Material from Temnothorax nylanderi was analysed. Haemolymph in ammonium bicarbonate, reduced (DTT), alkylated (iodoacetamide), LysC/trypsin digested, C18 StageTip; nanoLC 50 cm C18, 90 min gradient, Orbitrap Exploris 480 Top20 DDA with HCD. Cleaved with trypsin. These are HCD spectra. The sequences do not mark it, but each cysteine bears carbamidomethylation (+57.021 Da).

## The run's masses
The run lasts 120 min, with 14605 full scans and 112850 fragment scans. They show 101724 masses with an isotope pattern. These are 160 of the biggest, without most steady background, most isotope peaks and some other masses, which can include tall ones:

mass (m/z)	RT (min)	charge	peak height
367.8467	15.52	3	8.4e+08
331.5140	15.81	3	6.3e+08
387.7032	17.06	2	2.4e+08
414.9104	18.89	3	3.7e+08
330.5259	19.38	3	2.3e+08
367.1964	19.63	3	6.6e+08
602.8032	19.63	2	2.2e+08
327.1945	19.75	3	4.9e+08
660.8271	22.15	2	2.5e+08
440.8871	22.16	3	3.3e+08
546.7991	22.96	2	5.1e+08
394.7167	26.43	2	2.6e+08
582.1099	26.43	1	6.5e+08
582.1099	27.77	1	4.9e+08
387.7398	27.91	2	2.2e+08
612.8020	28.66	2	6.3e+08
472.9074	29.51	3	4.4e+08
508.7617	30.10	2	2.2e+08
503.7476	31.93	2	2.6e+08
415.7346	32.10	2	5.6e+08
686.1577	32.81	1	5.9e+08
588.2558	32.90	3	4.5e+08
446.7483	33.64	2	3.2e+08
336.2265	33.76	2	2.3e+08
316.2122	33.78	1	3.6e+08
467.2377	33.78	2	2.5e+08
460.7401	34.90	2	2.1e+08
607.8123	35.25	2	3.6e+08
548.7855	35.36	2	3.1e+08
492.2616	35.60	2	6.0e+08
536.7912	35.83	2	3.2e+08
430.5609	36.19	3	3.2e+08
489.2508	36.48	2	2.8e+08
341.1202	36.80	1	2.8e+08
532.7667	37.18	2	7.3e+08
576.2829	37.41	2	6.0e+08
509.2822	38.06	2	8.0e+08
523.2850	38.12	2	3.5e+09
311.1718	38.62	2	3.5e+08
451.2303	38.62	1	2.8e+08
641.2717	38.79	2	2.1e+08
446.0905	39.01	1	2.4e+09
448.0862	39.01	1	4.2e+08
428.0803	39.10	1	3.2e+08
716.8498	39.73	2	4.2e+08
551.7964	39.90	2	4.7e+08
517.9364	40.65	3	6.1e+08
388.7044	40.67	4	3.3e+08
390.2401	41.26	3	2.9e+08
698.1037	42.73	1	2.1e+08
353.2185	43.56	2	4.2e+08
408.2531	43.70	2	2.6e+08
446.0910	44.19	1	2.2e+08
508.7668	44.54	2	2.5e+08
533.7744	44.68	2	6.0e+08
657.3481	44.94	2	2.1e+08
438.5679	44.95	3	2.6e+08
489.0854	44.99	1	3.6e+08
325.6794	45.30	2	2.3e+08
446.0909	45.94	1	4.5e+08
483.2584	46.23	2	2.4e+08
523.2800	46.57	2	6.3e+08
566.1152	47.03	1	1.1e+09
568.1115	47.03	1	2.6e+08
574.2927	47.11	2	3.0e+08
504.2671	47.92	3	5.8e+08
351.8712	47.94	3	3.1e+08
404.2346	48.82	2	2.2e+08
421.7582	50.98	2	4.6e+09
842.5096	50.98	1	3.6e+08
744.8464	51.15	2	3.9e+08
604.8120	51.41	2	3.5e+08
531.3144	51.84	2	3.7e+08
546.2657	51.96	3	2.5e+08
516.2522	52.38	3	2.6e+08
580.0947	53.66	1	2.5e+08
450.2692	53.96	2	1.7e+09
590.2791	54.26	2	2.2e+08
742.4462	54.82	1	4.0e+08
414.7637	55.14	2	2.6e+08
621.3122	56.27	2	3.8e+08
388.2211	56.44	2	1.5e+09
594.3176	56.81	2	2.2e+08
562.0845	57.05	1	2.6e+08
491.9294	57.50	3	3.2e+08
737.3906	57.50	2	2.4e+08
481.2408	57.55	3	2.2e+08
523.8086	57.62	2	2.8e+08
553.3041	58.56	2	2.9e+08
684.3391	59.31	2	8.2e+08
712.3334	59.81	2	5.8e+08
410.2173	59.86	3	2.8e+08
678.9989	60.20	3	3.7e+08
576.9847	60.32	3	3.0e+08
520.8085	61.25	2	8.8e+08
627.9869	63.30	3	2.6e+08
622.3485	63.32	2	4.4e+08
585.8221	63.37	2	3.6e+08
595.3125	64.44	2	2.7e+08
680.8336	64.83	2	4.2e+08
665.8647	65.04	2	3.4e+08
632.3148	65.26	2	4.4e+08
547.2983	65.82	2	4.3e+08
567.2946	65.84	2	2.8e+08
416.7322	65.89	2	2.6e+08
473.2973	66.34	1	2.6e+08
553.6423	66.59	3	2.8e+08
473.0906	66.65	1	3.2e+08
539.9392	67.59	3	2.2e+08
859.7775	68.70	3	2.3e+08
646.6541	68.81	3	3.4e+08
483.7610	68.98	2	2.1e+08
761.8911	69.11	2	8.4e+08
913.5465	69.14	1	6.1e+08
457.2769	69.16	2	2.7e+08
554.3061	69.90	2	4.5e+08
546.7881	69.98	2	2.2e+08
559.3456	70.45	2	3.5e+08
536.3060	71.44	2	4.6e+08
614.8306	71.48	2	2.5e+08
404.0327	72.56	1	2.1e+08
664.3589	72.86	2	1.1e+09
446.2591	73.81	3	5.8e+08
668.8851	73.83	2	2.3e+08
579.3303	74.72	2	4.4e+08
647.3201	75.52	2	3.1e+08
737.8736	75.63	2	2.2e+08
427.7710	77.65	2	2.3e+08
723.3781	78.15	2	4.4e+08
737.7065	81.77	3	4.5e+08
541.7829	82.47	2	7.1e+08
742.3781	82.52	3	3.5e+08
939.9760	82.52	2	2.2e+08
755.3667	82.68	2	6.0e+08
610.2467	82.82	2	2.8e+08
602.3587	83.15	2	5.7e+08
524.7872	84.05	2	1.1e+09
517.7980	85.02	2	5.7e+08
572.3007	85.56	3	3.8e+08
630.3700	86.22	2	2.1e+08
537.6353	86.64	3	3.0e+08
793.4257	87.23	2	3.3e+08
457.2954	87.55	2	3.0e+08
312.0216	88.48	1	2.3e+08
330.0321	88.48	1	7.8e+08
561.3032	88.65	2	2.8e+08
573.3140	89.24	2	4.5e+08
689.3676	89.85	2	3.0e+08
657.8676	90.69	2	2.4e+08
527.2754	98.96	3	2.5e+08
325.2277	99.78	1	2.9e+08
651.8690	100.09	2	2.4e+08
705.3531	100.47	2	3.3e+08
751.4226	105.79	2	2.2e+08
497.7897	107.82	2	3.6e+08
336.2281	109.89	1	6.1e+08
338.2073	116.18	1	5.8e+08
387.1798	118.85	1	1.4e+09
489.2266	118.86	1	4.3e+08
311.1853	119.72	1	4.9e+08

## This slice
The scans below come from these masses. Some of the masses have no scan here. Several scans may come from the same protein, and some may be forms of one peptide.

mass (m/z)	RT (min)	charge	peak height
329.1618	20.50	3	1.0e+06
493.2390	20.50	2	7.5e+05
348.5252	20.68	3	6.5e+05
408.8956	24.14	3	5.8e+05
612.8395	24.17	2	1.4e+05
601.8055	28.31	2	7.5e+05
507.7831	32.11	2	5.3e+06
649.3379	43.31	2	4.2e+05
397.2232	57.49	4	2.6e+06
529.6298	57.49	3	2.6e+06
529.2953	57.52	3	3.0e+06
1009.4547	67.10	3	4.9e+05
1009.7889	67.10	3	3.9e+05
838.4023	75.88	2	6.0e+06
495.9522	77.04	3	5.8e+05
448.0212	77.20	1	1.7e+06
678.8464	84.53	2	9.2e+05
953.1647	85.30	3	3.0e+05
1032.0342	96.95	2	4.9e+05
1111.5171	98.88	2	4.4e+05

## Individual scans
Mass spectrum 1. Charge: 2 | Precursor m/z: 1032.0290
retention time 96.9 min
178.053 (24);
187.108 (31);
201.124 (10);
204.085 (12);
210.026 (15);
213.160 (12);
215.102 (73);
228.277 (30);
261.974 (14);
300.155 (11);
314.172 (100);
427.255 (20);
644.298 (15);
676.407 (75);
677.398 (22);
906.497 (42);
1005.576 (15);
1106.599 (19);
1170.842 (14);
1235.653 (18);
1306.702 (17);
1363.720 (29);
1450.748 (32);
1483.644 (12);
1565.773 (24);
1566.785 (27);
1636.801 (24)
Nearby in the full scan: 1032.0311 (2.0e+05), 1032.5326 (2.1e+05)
Peptide: DVVIADSGAETVTEPFSVVK
Confidence: 99%
Lower-ranked matches: nothing close
From: Peptidyl-prolyl cis-trans isomerase (LOC112466268, A0A6J1RAW2, Temnothorax curvispinosus)
Marked peaks: 187.108 [a(2)], 201.124 [int TV], 213.160 [int VI], 215.102 [b(2)], 300.155 [int IAD], 314.172 [b(3)], 427.255 [b(4)], 676.407 [y(6)], 906.497 [y(8)], 1005.576 [y(9)], 1106.599 [y(10)], 1235.653 [y(11)], 1306.702 [y(12)], 1363.720 [y(13)], 1450.748 [y(14)], 1565.773 [y(15)], 1566.785 [y(15) M+1], 1636.801 [y(16)]

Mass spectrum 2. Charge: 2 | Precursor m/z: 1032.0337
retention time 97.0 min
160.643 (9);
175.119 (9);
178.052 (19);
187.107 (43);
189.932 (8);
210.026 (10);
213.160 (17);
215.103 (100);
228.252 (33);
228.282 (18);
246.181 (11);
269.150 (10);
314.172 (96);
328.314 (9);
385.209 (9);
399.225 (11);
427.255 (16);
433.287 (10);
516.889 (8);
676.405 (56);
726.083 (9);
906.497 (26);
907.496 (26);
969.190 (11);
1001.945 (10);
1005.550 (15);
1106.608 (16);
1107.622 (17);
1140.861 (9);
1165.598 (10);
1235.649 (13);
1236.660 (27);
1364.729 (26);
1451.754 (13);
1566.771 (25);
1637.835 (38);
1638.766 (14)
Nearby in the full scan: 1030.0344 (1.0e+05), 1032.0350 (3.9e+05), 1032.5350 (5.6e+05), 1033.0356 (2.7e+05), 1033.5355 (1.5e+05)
The same precursor as scan 1 and at about the same time. Shared peaks include scan 1's b(2), b(3), b(4), y(6), y(8), y(10) and y(11).
Peptide: DVVIADSGAETVTEPFSVVK
Confidence: 90%
Lower-ranked matches: nothing close
From: Peptidyl-prolyl cis-trans isomerase (LOC112466268, A0A6J1RAW2, Temnothorax curvispinosus)
Marked peaks: 187.107 [a(2)], 213.160 [int VI], 215.103 [b(2)], 246.181 [y(2)], 314.172 [b(3)], 399.225 [int VIAD], 427.255 [b(4)], 676.405 [y(6)], 906.497 [y(8)], 907.496 [y(8) M+1], 1005.550 [y(9)], 1106.608 [y(10)], 1235.649 [y(11)]

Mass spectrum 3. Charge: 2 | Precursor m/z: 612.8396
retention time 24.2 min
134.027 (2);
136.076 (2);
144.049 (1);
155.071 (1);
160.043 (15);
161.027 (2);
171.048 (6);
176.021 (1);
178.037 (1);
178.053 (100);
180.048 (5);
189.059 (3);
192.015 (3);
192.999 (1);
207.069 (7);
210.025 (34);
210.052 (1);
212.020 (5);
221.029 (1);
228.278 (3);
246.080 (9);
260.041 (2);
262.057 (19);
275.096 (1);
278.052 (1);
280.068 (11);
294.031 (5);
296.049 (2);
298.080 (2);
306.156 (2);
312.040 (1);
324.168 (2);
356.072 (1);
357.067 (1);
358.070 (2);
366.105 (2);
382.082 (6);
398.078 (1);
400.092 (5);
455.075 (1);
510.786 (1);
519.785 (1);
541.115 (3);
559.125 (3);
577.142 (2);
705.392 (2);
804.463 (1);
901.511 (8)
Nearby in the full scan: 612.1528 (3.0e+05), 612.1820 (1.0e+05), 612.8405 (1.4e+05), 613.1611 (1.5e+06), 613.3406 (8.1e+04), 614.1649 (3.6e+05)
Peptide: VSHPVSQTITR
Confidence: 75%
Lower-ranked matches: nothing close
From: Transcriptional activator protein Pur-beta isoform X1 (LOC112453510, A0A6J1PKA9, Temnothorax curvispinosus), if the peptide is right
Marked peaks: 306.156 [b(3)-H2O], 324.168 [b(3)], 510.786 [y(9)-H2O²⁺], 519.785 [y(9)²⁺], 705.392 [y(6)], 804.463 [y(7)], 901.511 [y(8)]

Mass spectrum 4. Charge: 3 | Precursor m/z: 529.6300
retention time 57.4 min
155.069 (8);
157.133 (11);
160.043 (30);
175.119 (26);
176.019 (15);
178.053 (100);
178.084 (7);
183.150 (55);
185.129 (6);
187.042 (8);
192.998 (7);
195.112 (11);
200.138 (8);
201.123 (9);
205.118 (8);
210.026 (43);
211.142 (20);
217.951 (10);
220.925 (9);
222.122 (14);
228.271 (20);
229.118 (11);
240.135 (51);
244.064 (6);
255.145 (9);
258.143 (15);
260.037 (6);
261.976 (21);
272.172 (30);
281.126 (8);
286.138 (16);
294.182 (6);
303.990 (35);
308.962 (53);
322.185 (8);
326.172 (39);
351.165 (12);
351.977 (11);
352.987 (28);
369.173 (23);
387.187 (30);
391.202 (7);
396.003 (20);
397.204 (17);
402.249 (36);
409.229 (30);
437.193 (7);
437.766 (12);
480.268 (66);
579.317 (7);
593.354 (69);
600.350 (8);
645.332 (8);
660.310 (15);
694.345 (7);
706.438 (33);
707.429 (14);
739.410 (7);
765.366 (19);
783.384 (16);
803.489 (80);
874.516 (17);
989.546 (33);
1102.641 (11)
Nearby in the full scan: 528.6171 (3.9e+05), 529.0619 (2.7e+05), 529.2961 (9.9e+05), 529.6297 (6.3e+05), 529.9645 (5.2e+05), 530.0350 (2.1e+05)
Peptide: KEEPLDAPLLAHPR via the M+1 peak
Confidence: 95%
Lower-ranked matches: nothing close
From: LOW QUALITY PROTEIN: fatty acid synthase-like (LOC112467542, A0A6J1RGX8, Temnothorax curvispinosus)
Marked peaks: 157.133 [int LA-CO], 175.119 [y(1)], 183.150 [int PL-CO], 185.129 [int LA], 201.123 [int LD-CO], 205.118 [y(3)²⁺], 211.142 [int PL], 229.118 [int LD], 240.135 [b(2)-H2O], 255.145 [y(2)-NH3], 258.143 [b(2)], 272.172 [y(2)], 322.185 [int LAH], 326.172 [int PLD], 369.173 [b(3)-H2O], 387.187 [b(3)], 402.249 [y(7)²⁺], 409.229 [y(3)], 437.766 [y(8)²⁺], 480.268 [y(4)], 579.317 [b(5)-H2O], 593.354 [y(5)], 600.350 [y(11)²⁺], 694.345 [b(6)-H2O], 706.438 [y(6)], 765.366 [b(7)-H2O], 783.384 [b(7)], 803.489 [y(7)], 874.516 [y(8)], 989.546 [y(9)], 1102.641 [y(10)]

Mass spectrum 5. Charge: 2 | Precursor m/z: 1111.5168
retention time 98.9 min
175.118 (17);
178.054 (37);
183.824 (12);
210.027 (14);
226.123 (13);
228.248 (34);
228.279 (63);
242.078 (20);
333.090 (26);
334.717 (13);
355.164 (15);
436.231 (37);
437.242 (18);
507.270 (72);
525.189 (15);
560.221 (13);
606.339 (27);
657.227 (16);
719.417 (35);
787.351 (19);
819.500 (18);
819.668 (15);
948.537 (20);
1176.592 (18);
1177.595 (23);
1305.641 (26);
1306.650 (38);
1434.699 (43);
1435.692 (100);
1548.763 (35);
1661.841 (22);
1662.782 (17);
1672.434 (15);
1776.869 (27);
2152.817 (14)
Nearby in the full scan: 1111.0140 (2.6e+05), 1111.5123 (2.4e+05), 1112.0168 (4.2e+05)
Peptide: DGCLNNIEENDEVLVAGFGR via the M+1 peak
Confidence: 55%
Lower-ranked matches: DGCLNNIEEN[Deamidated]DEVLVAGFGR (confidence 45%)
The 1 Da shift has two readings: isotope or deamidation.
From: Small ribosomal subunit protein uS12 (LOC112464617, A0A6J1R3V6, Temnothorax curvispinosus)
Marked peaks, taking the likeliest candidate: 175.118 [y(1)], 333.090 [b(3)], 436.231 [y(4)], 507.270 [y(5)], 560.221 [b(5)], 606.339 [y(6)], 657.227 [b(6)-NH3], 719.417 [y(7)], 787.351 [b(7)], 1176.592 [y(11)], 1177.595 [y(11) M+1], 1305.641 [y(12)], 1306.650 [y(12) M+1], 1434.699 [y(13)], 1435.692 [y(13) M+1], 1661.841 [y(15)]

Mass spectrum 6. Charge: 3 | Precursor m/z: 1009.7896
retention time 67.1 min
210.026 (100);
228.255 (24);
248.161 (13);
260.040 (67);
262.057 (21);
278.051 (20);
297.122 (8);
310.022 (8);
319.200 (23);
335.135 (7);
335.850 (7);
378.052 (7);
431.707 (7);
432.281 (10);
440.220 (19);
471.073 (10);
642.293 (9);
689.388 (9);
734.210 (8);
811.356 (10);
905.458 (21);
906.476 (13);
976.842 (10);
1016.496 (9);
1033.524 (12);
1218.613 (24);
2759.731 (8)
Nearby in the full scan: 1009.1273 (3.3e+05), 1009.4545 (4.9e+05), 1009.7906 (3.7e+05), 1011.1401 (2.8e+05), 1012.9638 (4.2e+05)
Peptide: YGNPGGLDAGGADFDSGQQGQQSEQELATK via the M+2 peak
Confidence: 90%
Lower-ranked matches: nothing close
From: Transcriptional activator protein Pur-beta isoform X1 (LOC112453510, A0A6J1PKA9, Temnothorax curvispinosus)
Marked peaks: 248.161 [y(2)], 319.200 [y(3)], 335.135 [b(3)], 432.281 [y(4)], 642.293 [b(7)-NH3], 689.388 [y(6)], 905.458 [y(8)], 1016.496 [y(9)-NH3], 1033.524 [y(9)], 1218.613 [y(11)]

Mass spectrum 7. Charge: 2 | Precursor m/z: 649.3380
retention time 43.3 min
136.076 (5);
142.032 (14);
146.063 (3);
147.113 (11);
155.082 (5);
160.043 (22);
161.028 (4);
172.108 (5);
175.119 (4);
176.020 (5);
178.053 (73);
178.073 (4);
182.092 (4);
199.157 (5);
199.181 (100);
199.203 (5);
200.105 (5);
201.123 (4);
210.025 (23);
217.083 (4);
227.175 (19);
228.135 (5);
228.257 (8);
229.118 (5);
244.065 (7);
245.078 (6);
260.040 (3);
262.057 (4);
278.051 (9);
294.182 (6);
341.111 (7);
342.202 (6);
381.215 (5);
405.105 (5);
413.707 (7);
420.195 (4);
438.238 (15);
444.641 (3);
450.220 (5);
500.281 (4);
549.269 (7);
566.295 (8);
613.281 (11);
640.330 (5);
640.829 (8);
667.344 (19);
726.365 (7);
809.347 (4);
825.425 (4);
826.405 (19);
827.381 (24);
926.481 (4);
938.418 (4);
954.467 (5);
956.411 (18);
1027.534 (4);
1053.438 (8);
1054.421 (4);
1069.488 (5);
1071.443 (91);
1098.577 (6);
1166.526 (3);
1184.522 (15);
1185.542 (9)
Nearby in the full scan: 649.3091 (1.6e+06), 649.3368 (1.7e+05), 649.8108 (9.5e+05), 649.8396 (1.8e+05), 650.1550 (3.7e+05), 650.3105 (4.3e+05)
Peptide: QAATTVIYTSDK
Confidence: 90%
Lower-ranked matches: nothing close
From: LIM and SH3 domain protein Lasp isoform X1 (LOC112457954, A0A6J1Q4E6, Temnothorax curvispinosus)
Marked peaks: 136.076 [Imm-Y], 147.113 [y(1)], 172.108 [a(2)], 182.092 [b(2)-H2O], 200.105 [b(2)], 450.220 [y(4)], 613.281 [y(5)], 640.330 [parent-H2O²⁺], 640.829 [parent-NH3²⁺], 726.365 [y(6)], 825.425 [y(7)], 926.481 [y(8)], 1027.534 [y(9)], 1098.577 [y(10)]

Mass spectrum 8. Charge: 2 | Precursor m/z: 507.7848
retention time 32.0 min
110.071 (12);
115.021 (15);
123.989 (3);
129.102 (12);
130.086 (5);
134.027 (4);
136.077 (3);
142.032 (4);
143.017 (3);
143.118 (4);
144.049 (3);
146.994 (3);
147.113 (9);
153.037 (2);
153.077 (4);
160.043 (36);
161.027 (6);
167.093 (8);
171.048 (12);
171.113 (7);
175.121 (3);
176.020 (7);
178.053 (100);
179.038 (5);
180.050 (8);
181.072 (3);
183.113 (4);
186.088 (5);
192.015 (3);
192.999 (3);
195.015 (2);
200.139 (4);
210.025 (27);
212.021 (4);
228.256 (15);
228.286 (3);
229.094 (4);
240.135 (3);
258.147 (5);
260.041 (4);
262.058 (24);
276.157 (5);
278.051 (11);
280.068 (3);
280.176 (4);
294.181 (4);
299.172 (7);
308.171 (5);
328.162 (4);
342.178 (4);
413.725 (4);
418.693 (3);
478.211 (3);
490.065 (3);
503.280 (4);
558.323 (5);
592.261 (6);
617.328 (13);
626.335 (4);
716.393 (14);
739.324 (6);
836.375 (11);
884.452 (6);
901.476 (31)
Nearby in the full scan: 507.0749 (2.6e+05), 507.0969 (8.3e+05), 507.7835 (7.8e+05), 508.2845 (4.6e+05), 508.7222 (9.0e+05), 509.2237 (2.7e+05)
Peptide: IGQVNNIEK
Confidence: 99%
Lower-ranked matches: nothing close
From: Fatty acid synthase-like (LOC112460123, A0A6J1QDP1, Temnothorax curvispinosus)
Marked peaks: 129.102 [y(1)-H2O], 130.086 [y(1)-NH3], 143.118 [a(2)], 147.113 [y(1)], 171.113 [b(2)], 258.147 [y(2)-H2O], 276.157 [y(2)], 299.172 [b(3)], 328.162 [int VNN], 342.178 [int QVN], 413.725 [y(7)-H2O²⁺], 503.280 [y(4)], 617.328 [y(5)], 716.393 [y(6)], 884.452 [y(8)-NH3], 901.476 [y(8)]

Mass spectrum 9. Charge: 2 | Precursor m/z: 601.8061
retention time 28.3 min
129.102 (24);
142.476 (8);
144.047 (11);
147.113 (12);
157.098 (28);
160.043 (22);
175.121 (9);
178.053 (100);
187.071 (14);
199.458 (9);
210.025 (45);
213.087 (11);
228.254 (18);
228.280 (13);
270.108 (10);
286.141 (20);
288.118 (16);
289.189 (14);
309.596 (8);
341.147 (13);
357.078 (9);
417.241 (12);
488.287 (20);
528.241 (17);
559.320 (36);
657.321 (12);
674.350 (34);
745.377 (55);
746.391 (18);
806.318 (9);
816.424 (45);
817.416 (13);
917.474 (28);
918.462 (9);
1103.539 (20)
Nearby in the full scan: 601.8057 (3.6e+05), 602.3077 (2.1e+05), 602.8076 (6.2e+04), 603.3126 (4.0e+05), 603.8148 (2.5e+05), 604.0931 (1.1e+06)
Peptide: IGDTAADAAQAAK
Confidence: 75%
Lower-ranked matches: nothing close
Marked peaks: 129.102 [y(1)-H2O], 147.113 [y(1)], 270.108 [int DTA-H2O], 286.141 [b(3)], 288.118 [int DTA], 289.189 [y(3)], 417.241 [y(4)], 488.287 [y(5)], 559.320 [y(6)], 657.321 [y(7)-NH3], 674.350 [y(7)], 745.377 [y(8)], 816.424 [y(9)], 917.474 [y(10)]

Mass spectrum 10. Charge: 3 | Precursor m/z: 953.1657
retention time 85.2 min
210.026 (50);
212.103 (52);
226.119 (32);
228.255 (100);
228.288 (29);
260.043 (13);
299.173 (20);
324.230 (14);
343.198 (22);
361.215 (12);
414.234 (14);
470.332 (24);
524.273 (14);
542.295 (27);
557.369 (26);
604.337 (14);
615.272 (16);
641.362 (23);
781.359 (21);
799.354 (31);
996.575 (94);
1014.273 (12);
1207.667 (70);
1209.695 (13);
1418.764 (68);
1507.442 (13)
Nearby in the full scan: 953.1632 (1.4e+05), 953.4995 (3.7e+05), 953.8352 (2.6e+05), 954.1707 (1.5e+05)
Peptide: GSVVAQVPSPSSNTQPNPNPNLDSPLIK
Confidence: 90%
Lower-ranked matches: nothing close
From: Transcriptional activator protein Pur-beta isoform X1 (LOC112453510, A0A6J1PKA9, Temnothorax curvispinosus)
Marked peaks: 212.103 [int PN], 226.119 [b(3)-H2O], 299.173 [int VAQ], 324.230 [int PLI], 343.198 [b(4)], 414.234 [b(5)], 470.332 [y(4)], 542.295 [b(6)], 557.369 [y(5)], 604.337 [y(11)²⁺], 615.272 [int PSSNTQ], 641.362 [b(7)], 996.575 [y(9)], 1207.667 [y(11)], 1418.764 [y(13)]

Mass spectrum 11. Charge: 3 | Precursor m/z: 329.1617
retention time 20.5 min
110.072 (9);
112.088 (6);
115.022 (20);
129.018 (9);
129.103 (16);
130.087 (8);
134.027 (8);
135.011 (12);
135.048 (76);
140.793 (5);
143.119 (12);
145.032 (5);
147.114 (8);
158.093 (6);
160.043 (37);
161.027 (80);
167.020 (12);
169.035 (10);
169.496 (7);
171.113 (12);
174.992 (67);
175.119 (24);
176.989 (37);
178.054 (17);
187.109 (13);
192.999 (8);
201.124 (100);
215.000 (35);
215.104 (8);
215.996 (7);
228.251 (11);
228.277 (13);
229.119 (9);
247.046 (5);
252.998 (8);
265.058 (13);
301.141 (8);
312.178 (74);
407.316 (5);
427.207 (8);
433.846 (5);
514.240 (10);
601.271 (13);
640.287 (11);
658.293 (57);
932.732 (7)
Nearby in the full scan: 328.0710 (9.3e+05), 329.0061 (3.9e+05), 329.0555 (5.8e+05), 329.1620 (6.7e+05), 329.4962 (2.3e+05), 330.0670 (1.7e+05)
Peptide: VDLGSSDHR
Confidence: 99%
Lower-ranked matches: nothing close
From: Fatty acid synthase-like (LOC112460123, A0A6J1QDP1, Temnothorax curvispinosus)
Marked peaks: 110.072 [Imm-H], 112.088 [Imm-R-NH3], 158.093 [y(1)-NH3], 175.119 [y(1)], 187.109 [a(2)], 215.104 [b(2)], 301.141 [y(5)²⁺], 312.178 [y(2)], 427.207 [y(3)], 514.240 [y(4)], 601.271 [y(5)], 640.287 [y(6)-H2O], 658.293 [y(6)]

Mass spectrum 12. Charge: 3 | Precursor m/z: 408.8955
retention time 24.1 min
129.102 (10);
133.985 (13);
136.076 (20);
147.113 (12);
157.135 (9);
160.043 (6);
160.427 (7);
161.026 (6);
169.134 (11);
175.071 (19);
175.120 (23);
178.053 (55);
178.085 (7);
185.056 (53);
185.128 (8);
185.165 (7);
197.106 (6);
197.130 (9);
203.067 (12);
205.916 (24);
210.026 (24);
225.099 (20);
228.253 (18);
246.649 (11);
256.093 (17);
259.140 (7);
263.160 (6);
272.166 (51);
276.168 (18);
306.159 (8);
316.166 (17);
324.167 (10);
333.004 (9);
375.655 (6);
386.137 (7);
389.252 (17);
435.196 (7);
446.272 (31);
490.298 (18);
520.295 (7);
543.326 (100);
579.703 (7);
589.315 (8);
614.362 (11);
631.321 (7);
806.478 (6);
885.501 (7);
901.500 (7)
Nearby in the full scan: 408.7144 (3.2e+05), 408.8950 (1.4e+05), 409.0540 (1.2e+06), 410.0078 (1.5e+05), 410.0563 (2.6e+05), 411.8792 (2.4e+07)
Peptide: VSHPVSQTITR
Confidence: 99%
Lower-ranked matches: nothing close
From: Transcriptional activator protein Pur-beta isoform X1 (LOC112453510, A0A6J1PKA9, Temnothorax curvispinosus)
Marked peaks: 175.120 [y(1)], 259.140 [y(2)-NH3], 276.168 [y(2)], 306.159 [b(3)-H2O], 324.167 [b(3)], 389.252 [y(3)], 490.298 [y(4)], 520.295 [b(5)], 589.315 [b(6)-H2O], 901.500 [y(8)]

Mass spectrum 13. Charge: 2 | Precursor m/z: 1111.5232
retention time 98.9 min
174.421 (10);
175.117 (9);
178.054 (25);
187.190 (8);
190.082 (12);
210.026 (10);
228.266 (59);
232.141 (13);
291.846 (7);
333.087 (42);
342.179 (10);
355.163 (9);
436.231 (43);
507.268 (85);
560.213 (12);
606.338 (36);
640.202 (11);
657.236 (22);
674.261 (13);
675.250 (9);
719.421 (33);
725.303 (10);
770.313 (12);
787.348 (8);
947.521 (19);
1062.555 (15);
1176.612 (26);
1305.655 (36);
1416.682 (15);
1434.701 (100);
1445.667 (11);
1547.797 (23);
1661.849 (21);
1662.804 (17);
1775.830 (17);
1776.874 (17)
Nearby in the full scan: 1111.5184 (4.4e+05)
Peptide: DGCLNNIEENDEVLVAGFGR via the M+1 peak
Confidence: 90%
Lower-ranked matches: nothing close
From: Small ribosomal subunit protein uS12 (LOC112464617, A0A6J1R3V6, Temnothorax curvispinosus)
Marked peaks: 175.117 [y(1)], 232.141 [y(2)], 333.087 [b(3)], 342.179 [int LNN], 436.231 [y(4)], 507.268 [y(5)], 560.213 [b(5)], 606.338 [y(6)], 657.236 [b(6)-NH3], 674.261 [b(6)], 719.421 [y(7)], 770.313 [b(7)-NH3], 787.348 [b(7)], 947.521 [y(9)], 1062.555 [y(10)], 1176.612 [y(11)], 1305.655 [y(12)], 1416.682 [y(13)-H2O], 1434.701 [y(13)], 1547.797 [y(14)], 1775.830 [y(16)]

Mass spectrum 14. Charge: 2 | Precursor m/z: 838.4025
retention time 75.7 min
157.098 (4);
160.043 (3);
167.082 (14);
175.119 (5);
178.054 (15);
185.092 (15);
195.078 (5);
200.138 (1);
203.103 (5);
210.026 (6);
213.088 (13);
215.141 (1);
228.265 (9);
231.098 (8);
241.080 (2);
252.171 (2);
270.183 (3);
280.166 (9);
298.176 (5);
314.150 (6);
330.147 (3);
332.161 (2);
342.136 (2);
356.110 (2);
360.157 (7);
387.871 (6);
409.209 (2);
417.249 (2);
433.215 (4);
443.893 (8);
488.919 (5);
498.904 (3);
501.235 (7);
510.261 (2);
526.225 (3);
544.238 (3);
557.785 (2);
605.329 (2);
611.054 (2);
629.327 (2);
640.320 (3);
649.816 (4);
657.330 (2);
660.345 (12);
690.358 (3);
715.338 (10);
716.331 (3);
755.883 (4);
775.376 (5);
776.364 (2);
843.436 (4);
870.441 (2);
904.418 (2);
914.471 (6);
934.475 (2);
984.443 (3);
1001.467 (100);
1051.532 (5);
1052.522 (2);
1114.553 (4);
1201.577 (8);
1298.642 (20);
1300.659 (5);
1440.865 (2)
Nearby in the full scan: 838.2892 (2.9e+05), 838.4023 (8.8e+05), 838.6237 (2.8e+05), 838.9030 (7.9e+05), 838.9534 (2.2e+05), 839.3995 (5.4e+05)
Peptide: ETFPSIPEDNIGNSR
Confidence: 99%
Lower-ranked matches: nothing close
From: LOW QUALITY PROTEIN: fatty acid synthase-like (LOC112467542, A0A6J1RGX8, Temnothorax curvispinosus)
Marked peaks: 157.098 [int PS-CO], 167.082 [int PS-H2O], 175.119 [y(1)], 185.092 [int PS], 203.103 [a(2)], 213.088 [b(2)-H2O], 231.098 [b(2)], 280.166 [int PSI-H2O], 298.176 [int PSI], 314.150 [int FPS-H2O], 332.161 [int FPS], 360.157 [b(3)-H2O], 433.215 [y(4)], 501.235 [y(9)²⁺], 544.238 [b(5)-H2O], 557.785 [y(10)²⁺], 649.816 [y(12)²⁺], 657.330 [b(6)-H2O], 660.345 [y(6)], 775.376 [y(7)], 904.418 [y(8)], 984.443 [y(9)-NH3], 1001.467 [y(9)], 1114.553 [y(10)], 1201.577 [y(11)], 1298.642 [y(12)]

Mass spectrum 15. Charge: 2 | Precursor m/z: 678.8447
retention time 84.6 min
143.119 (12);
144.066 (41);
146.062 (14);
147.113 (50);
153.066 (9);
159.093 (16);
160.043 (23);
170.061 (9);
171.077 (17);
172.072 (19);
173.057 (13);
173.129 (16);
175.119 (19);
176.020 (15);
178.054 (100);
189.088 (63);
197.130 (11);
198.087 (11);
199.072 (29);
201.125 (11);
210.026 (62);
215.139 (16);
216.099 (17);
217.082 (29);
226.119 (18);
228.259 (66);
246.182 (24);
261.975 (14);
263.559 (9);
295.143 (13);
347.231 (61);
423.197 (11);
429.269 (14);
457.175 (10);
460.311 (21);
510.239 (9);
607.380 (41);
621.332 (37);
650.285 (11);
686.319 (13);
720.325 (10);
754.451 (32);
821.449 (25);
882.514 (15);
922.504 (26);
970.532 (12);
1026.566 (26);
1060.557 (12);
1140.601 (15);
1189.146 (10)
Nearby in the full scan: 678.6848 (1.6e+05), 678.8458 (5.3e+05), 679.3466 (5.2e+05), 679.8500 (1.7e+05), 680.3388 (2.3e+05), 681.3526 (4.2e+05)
Peptide: DTNGSQFFITVK
Confidence: 99%
Lower-ranked matches: nothing close
From: Peptidyl-prolyl cis-trans isomerase (LOC112466268, A0A6J1RAW2, Temnothorax curvispinosus)
Marked peaks: 147.113 [y(1)], 189.088 [a(2)], 199.072 [b(2)-H2O], 217.082 [b(2)], 246.182 [y(2)], 347.231 [y(3)], 457.175 [b(5)-H2O], 460.311 [y(4)], 510.239 [int SQFF], 607.380 [y(5)], 621.332 [y(11)²⁺], 754.451 [y(6)], 882.514 [y(7)], 1026.566 [y(9)], 1140.601 [y(10)]

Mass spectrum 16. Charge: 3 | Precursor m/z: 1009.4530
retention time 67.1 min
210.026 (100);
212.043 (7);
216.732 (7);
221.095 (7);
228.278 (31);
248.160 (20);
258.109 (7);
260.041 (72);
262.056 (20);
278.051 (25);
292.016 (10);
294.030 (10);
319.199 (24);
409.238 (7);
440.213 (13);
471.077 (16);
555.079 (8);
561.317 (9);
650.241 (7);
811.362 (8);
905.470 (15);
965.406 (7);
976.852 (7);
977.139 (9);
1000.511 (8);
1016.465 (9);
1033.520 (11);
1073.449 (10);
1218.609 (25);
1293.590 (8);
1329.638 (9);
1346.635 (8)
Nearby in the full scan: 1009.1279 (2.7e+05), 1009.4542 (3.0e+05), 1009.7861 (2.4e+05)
Peptide: YGNPGGLDAGGADFDSGQQGQQSEQELATK via the M+1 peak
Confidence: 80%
Lower-ranked matches: YGN[Deamidated]PGGLDAGGADFDSGQQGQQSEQELATK (confidence 5%)
The 1 Da shift has two readings: isotope or deamidation.
From: Transcriptional activator protein Pur-beta isoform X1 (LOC112453510, A0A6J1PKA9, Temnothorax curvispinosus)
Marked peaks, taking the likeliest candidate: 221.095 [b(2)], 248.160 [y(2)], 319.199 [y(3)], 440.213 [int PGGLD], 561.317 [y(5)], 905.470 [y(8)], 1033.520 [y(9)], 1218.609 [y(11)], 1329.638 [y(12)-NH3], 1346.635 [y(12)]

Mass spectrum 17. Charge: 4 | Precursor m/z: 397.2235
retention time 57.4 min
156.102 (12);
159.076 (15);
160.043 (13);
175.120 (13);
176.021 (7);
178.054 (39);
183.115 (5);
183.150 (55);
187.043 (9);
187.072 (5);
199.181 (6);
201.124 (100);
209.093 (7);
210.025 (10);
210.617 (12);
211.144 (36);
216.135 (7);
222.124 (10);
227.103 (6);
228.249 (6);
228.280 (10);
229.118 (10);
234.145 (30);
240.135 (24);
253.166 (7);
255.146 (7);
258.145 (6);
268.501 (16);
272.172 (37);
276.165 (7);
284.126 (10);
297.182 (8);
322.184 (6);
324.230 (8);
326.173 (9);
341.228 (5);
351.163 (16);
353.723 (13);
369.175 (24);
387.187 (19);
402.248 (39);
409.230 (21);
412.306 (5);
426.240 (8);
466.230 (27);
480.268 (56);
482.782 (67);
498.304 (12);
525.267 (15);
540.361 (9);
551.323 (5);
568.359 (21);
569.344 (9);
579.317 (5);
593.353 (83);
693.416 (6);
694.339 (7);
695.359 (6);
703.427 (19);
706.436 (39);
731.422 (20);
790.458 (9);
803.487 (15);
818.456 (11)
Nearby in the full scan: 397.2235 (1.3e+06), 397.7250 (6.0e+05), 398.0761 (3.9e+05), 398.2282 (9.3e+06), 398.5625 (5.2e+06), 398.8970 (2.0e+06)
Peptide: KEEPLDAPLLAHPR
Confidence: 98%
Lower-ranked matches: nothing close
From: LOW QUALITY PROTEIN: fatty acid synthase-like (LOC112467542, A0A6J1RGX8, Temnothorax curvispinosus)
Marked peaks: 175.120 [y(1)], 240.135 [b(2)-H2O], 255.146 [y(2)-NH3], 258.145 [b(2)], 268.501 [y(7)³⁺], 272.172 [y(2)], 284.126 [int DAP], 297.182 [y(5)²⁺], 324.230 [int PLL], 326.173 [int PLD], 353.723 [y(6)²⁺], 369.175 [b(3)-H2O], 387.187 [b(3)], 402.248 [y(7)²⁺], 409.230 [y(3)], 466.230 [b(4)-H2O], 480.268 [y(4)], 579.317 [b(5)-H2O], 593.353 [y(5)], 694.339 [b(6)-H2O], 706.436 [y(6)], 803.487 [y(7)]

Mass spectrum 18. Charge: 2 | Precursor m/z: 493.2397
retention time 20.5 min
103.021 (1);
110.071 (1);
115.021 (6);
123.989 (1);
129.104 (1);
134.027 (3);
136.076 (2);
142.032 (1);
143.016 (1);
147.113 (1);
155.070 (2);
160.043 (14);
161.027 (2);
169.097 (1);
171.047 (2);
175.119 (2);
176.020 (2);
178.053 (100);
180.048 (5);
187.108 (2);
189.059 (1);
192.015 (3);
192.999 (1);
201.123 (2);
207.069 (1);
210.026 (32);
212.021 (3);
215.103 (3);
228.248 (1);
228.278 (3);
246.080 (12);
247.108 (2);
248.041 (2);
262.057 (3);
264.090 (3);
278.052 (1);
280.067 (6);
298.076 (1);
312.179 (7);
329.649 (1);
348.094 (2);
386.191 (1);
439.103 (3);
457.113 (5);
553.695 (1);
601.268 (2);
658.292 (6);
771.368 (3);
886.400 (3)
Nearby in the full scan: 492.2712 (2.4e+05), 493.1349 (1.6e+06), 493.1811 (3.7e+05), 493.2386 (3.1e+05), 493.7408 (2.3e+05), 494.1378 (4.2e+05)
The same neutral mass as scan 11, at another charge and at about the same time. Shared peaks include that scan's b(2), y(1), y(2), y(5) and y(6).
Peptide: VDLGSSDHR
Confidence: 90%
Lower-ranked matches: nothing close
From: Fatty acid synthase-like (LOC112460123, A0A6J1QDP1, Temnothorax curvispinosus)
Marked peaks: 110.071 [Imm-H], 175.119 [y(1)], 187.108 [a(2)], 215.103 [b(2)], 312.179 [y(2)], 329.649 [y(6)²⁺], 386.191 [y(7)²⁺], 601.268 [y(5)], 658.292 [y(6)], 771.368 [y(7)], 886.400 [y(8)]

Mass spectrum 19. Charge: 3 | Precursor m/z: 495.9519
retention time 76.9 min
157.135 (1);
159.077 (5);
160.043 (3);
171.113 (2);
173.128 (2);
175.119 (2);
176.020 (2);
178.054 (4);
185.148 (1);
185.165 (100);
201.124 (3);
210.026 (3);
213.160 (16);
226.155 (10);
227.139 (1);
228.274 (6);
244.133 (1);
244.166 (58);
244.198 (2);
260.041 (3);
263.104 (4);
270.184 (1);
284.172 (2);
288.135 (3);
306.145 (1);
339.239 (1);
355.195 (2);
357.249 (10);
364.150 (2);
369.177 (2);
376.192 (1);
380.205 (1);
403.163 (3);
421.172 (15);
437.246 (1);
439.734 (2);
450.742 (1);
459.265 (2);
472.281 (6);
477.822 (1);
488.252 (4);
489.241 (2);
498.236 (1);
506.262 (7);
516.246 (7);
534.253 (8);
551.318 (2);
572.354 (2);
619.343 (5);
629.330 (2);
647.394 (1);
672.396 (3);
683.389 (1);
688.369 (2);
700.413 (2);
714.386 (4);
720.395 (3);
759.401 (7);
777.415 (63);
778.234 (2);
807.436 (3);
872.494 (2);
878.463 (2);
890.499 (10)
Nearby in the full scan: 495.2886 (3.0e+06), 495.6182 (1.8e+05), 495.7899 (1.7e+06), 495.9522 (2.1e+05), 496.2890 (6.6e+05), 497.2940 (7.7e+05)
Peptide: KPLPDYVSIVEPK via the M+1 peak
Confidence: 98%
Lower-ranked matches: nothing close
From: 40S ribosomal protein S3 (LOC112456939, A0A6J1Q219, Temnothorax curvispinosus)
Marked peaks: 226.155 [b(2)], 227.139 [y(2)-NH3], 244.166 [y(2)], 339.239 [b(3)], 355.195 [y(3)-H2O], 450.742 [b(8)²⁺], 472.281 [y(4)], 551.318 [b(5)], 672.396 [y(6)], 714.386 [b(6)]

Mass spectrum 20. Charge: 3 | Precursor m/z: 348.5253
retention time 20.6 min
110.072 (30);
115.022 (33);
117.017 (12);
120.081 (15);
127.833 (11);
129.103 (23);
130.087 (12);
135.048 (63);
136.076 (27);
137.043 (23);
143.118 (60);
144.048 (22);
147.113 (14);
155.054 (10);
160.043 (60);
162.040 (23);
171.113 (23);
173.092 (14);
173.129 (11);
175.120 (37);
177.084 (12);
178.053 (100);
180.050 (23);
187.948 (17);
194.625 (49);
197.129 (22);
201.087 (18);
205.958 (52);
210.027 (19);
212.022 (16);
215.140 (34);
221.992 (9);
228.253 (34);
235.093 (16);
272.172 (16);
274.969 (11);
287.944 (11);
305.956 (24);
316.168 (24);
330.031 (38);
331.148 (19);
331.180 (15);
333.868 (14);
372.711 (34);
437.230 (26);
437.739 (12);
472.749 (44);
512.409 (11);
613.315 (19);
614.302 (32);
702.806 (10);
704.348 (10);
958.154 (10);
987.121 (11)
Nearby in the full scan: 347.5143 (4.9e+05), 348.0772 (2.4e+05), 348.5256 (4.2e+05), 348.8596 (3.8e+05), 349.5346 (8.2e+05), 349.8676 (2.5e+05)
Peptide: VAEIGADGRR
Confidence: 99%
Lower-ranked matches: nothing close
From: Transcriptional activator protein Pur-beta isoform X1 (LOC112453510, A0A6J1PKA9, Temnothorax curvispinosus)
Marked peaks: 143.118 [a(2)], 171.113 [b(2)], 175.120 [y(1)], 194.625 [y(3)²⁺], 316.168 [y(6)²⁺], 372.711 [y(7)²⁺], 437.230 [y(8)²⁺], 472.749 [y(9)²⁺], 613.315 [y(6)-H2O], 614.302 [y(6)-NH3]

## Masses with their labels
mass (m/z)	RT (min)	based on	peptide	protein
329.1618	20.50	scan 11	VDLGSSDHR	Fatty acid synthase-like (A0A6J1QDP1)
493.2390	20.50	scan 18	VDLGSSDHR	Fatty acid synthase-like (A0A6J1QDP1)
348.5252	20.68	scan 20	VAEIGADGRR	Transcriptional activator protein Pur-beta isoform X1 (A0A6J1PKA9)
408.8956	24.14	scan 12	VSHPVSQTITR	Transcriptional activator protein Pur-beta isoform X1 (A0A6J1PKA9)
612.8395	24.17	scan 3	VSHPVSQTITR (uncertain)	Transcriptional activator protein Pur-beta isoform X1 (A0A6J1PKA9), if the peptide is right
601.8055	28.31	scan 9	IGDTAADAAQAAK (uncertain)	-
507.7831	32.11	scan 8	IGQVNNIEK	Fatty acid synthase-like (A0A6J1QDP1)
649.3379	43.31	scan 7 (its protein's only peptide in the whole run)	QAATTVIYTSDK	LIM and SH3 domain protein Lasp isoform X1 (A0A6J1Q4E6) (rests on one peptide)
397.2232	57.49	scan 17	KEEPLDAPLLAHPR	LOW QUALITY PROTEIN: fatty acid synthase-like (A0A6J1RGX8)
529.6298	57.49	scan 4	KEEPLDAPLLAHPR via the M+1 peak	LOW QUALITY PROTEIN: fatty acid synthase-like (A0A6J1RGX8)
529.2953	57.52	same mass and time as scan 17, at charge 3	KEEPLDAPLLAHPR	LOW QUALITY PROTEIN: fatty acid synthase-like (A0A6J1RGX8)
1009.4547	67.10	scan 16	YGNPGGLDAGGADFDSGQQGQQSEQELATK via the M+1 peak (uncertain)	Transcriptional activator protein Pur-beta isoform X1 (A0A6J1PKA9)
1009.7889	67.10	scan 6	YGNPGGLDAGGADFDSGQQGQQSEQELATK via the M+2 peak	Transcriptional activator protein Pur-beta isoform X1 (A0A6J1PKA9)
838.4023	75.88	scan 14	ETFPSIPEDNIGNSR	LOW QUALITY PROTEIN: fatty acid synthase-like (A0A6J1RGX8)
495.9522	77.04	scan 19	KPLPDYVSIVEPK via the M+1 peak	40S ribosomal protein S3 (A0A6J1Q219)
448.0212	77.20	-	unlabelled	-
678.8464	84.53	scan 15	DTNGSQFFITVK	Peptidyl-prolyl cis-trans isomerase (A0A6J1RAW2)
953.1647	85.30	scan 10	GSVVAQVPSPSSNTQPNPNPNLDSPLIK	Transcriptional activator protein Pur-beta isoform X1 (A0A6J1PKA9)
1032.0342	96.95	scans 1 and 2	DVVIADSGAETVTEPFSVVK	Peptidyl-prolyl cis-trans isomerase (A0A6J1RAW2)
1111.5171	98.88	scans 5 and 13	DGCLNNIEENDEVLVAGFGR via the M+1 peak	Small ribosomal subunit protein uS12 (A0A6J1R3V6)

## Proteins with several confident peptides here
- Scans 1, 2 and 15: 2 peptides of Peptidyl-prolyl cis-trans isomerase (LOC112466268, A0A6J1RAW2, Temnothorax curvispinosus). These scans cover residues 126-137 and 176-195 of its 200 residues.
- Scans 4, 14 and 17: 2 peptides of LOW QUALITY PROTEIN: fatty acid synthase-like (LOC112467542, A0A6J1RGX8, Temnothorax curvispinosus). These scans cover residues 729-743 and 878-891 of its 1247 residues.
- Scans 6, 10, 12, 16 and 20: 4 peptides of Transcriptional activator protein Pur-beta isoform X1 (LOC112453510, A0A6J1PKA9, Temnothorax curvispinosus). These scans cover residues 14-43, 67-76, 144-154 and 291-318 of its 318 residues. Scan 3 may belong here too.
- Scans 8, 11 and 18: 2 peptides of Fatty acid synthase-like (LOC112460123, A0A6J1QDP1, Temnothorax curvispinosus). These scans cover residues 63-71 and 92-100 of its 875 residues.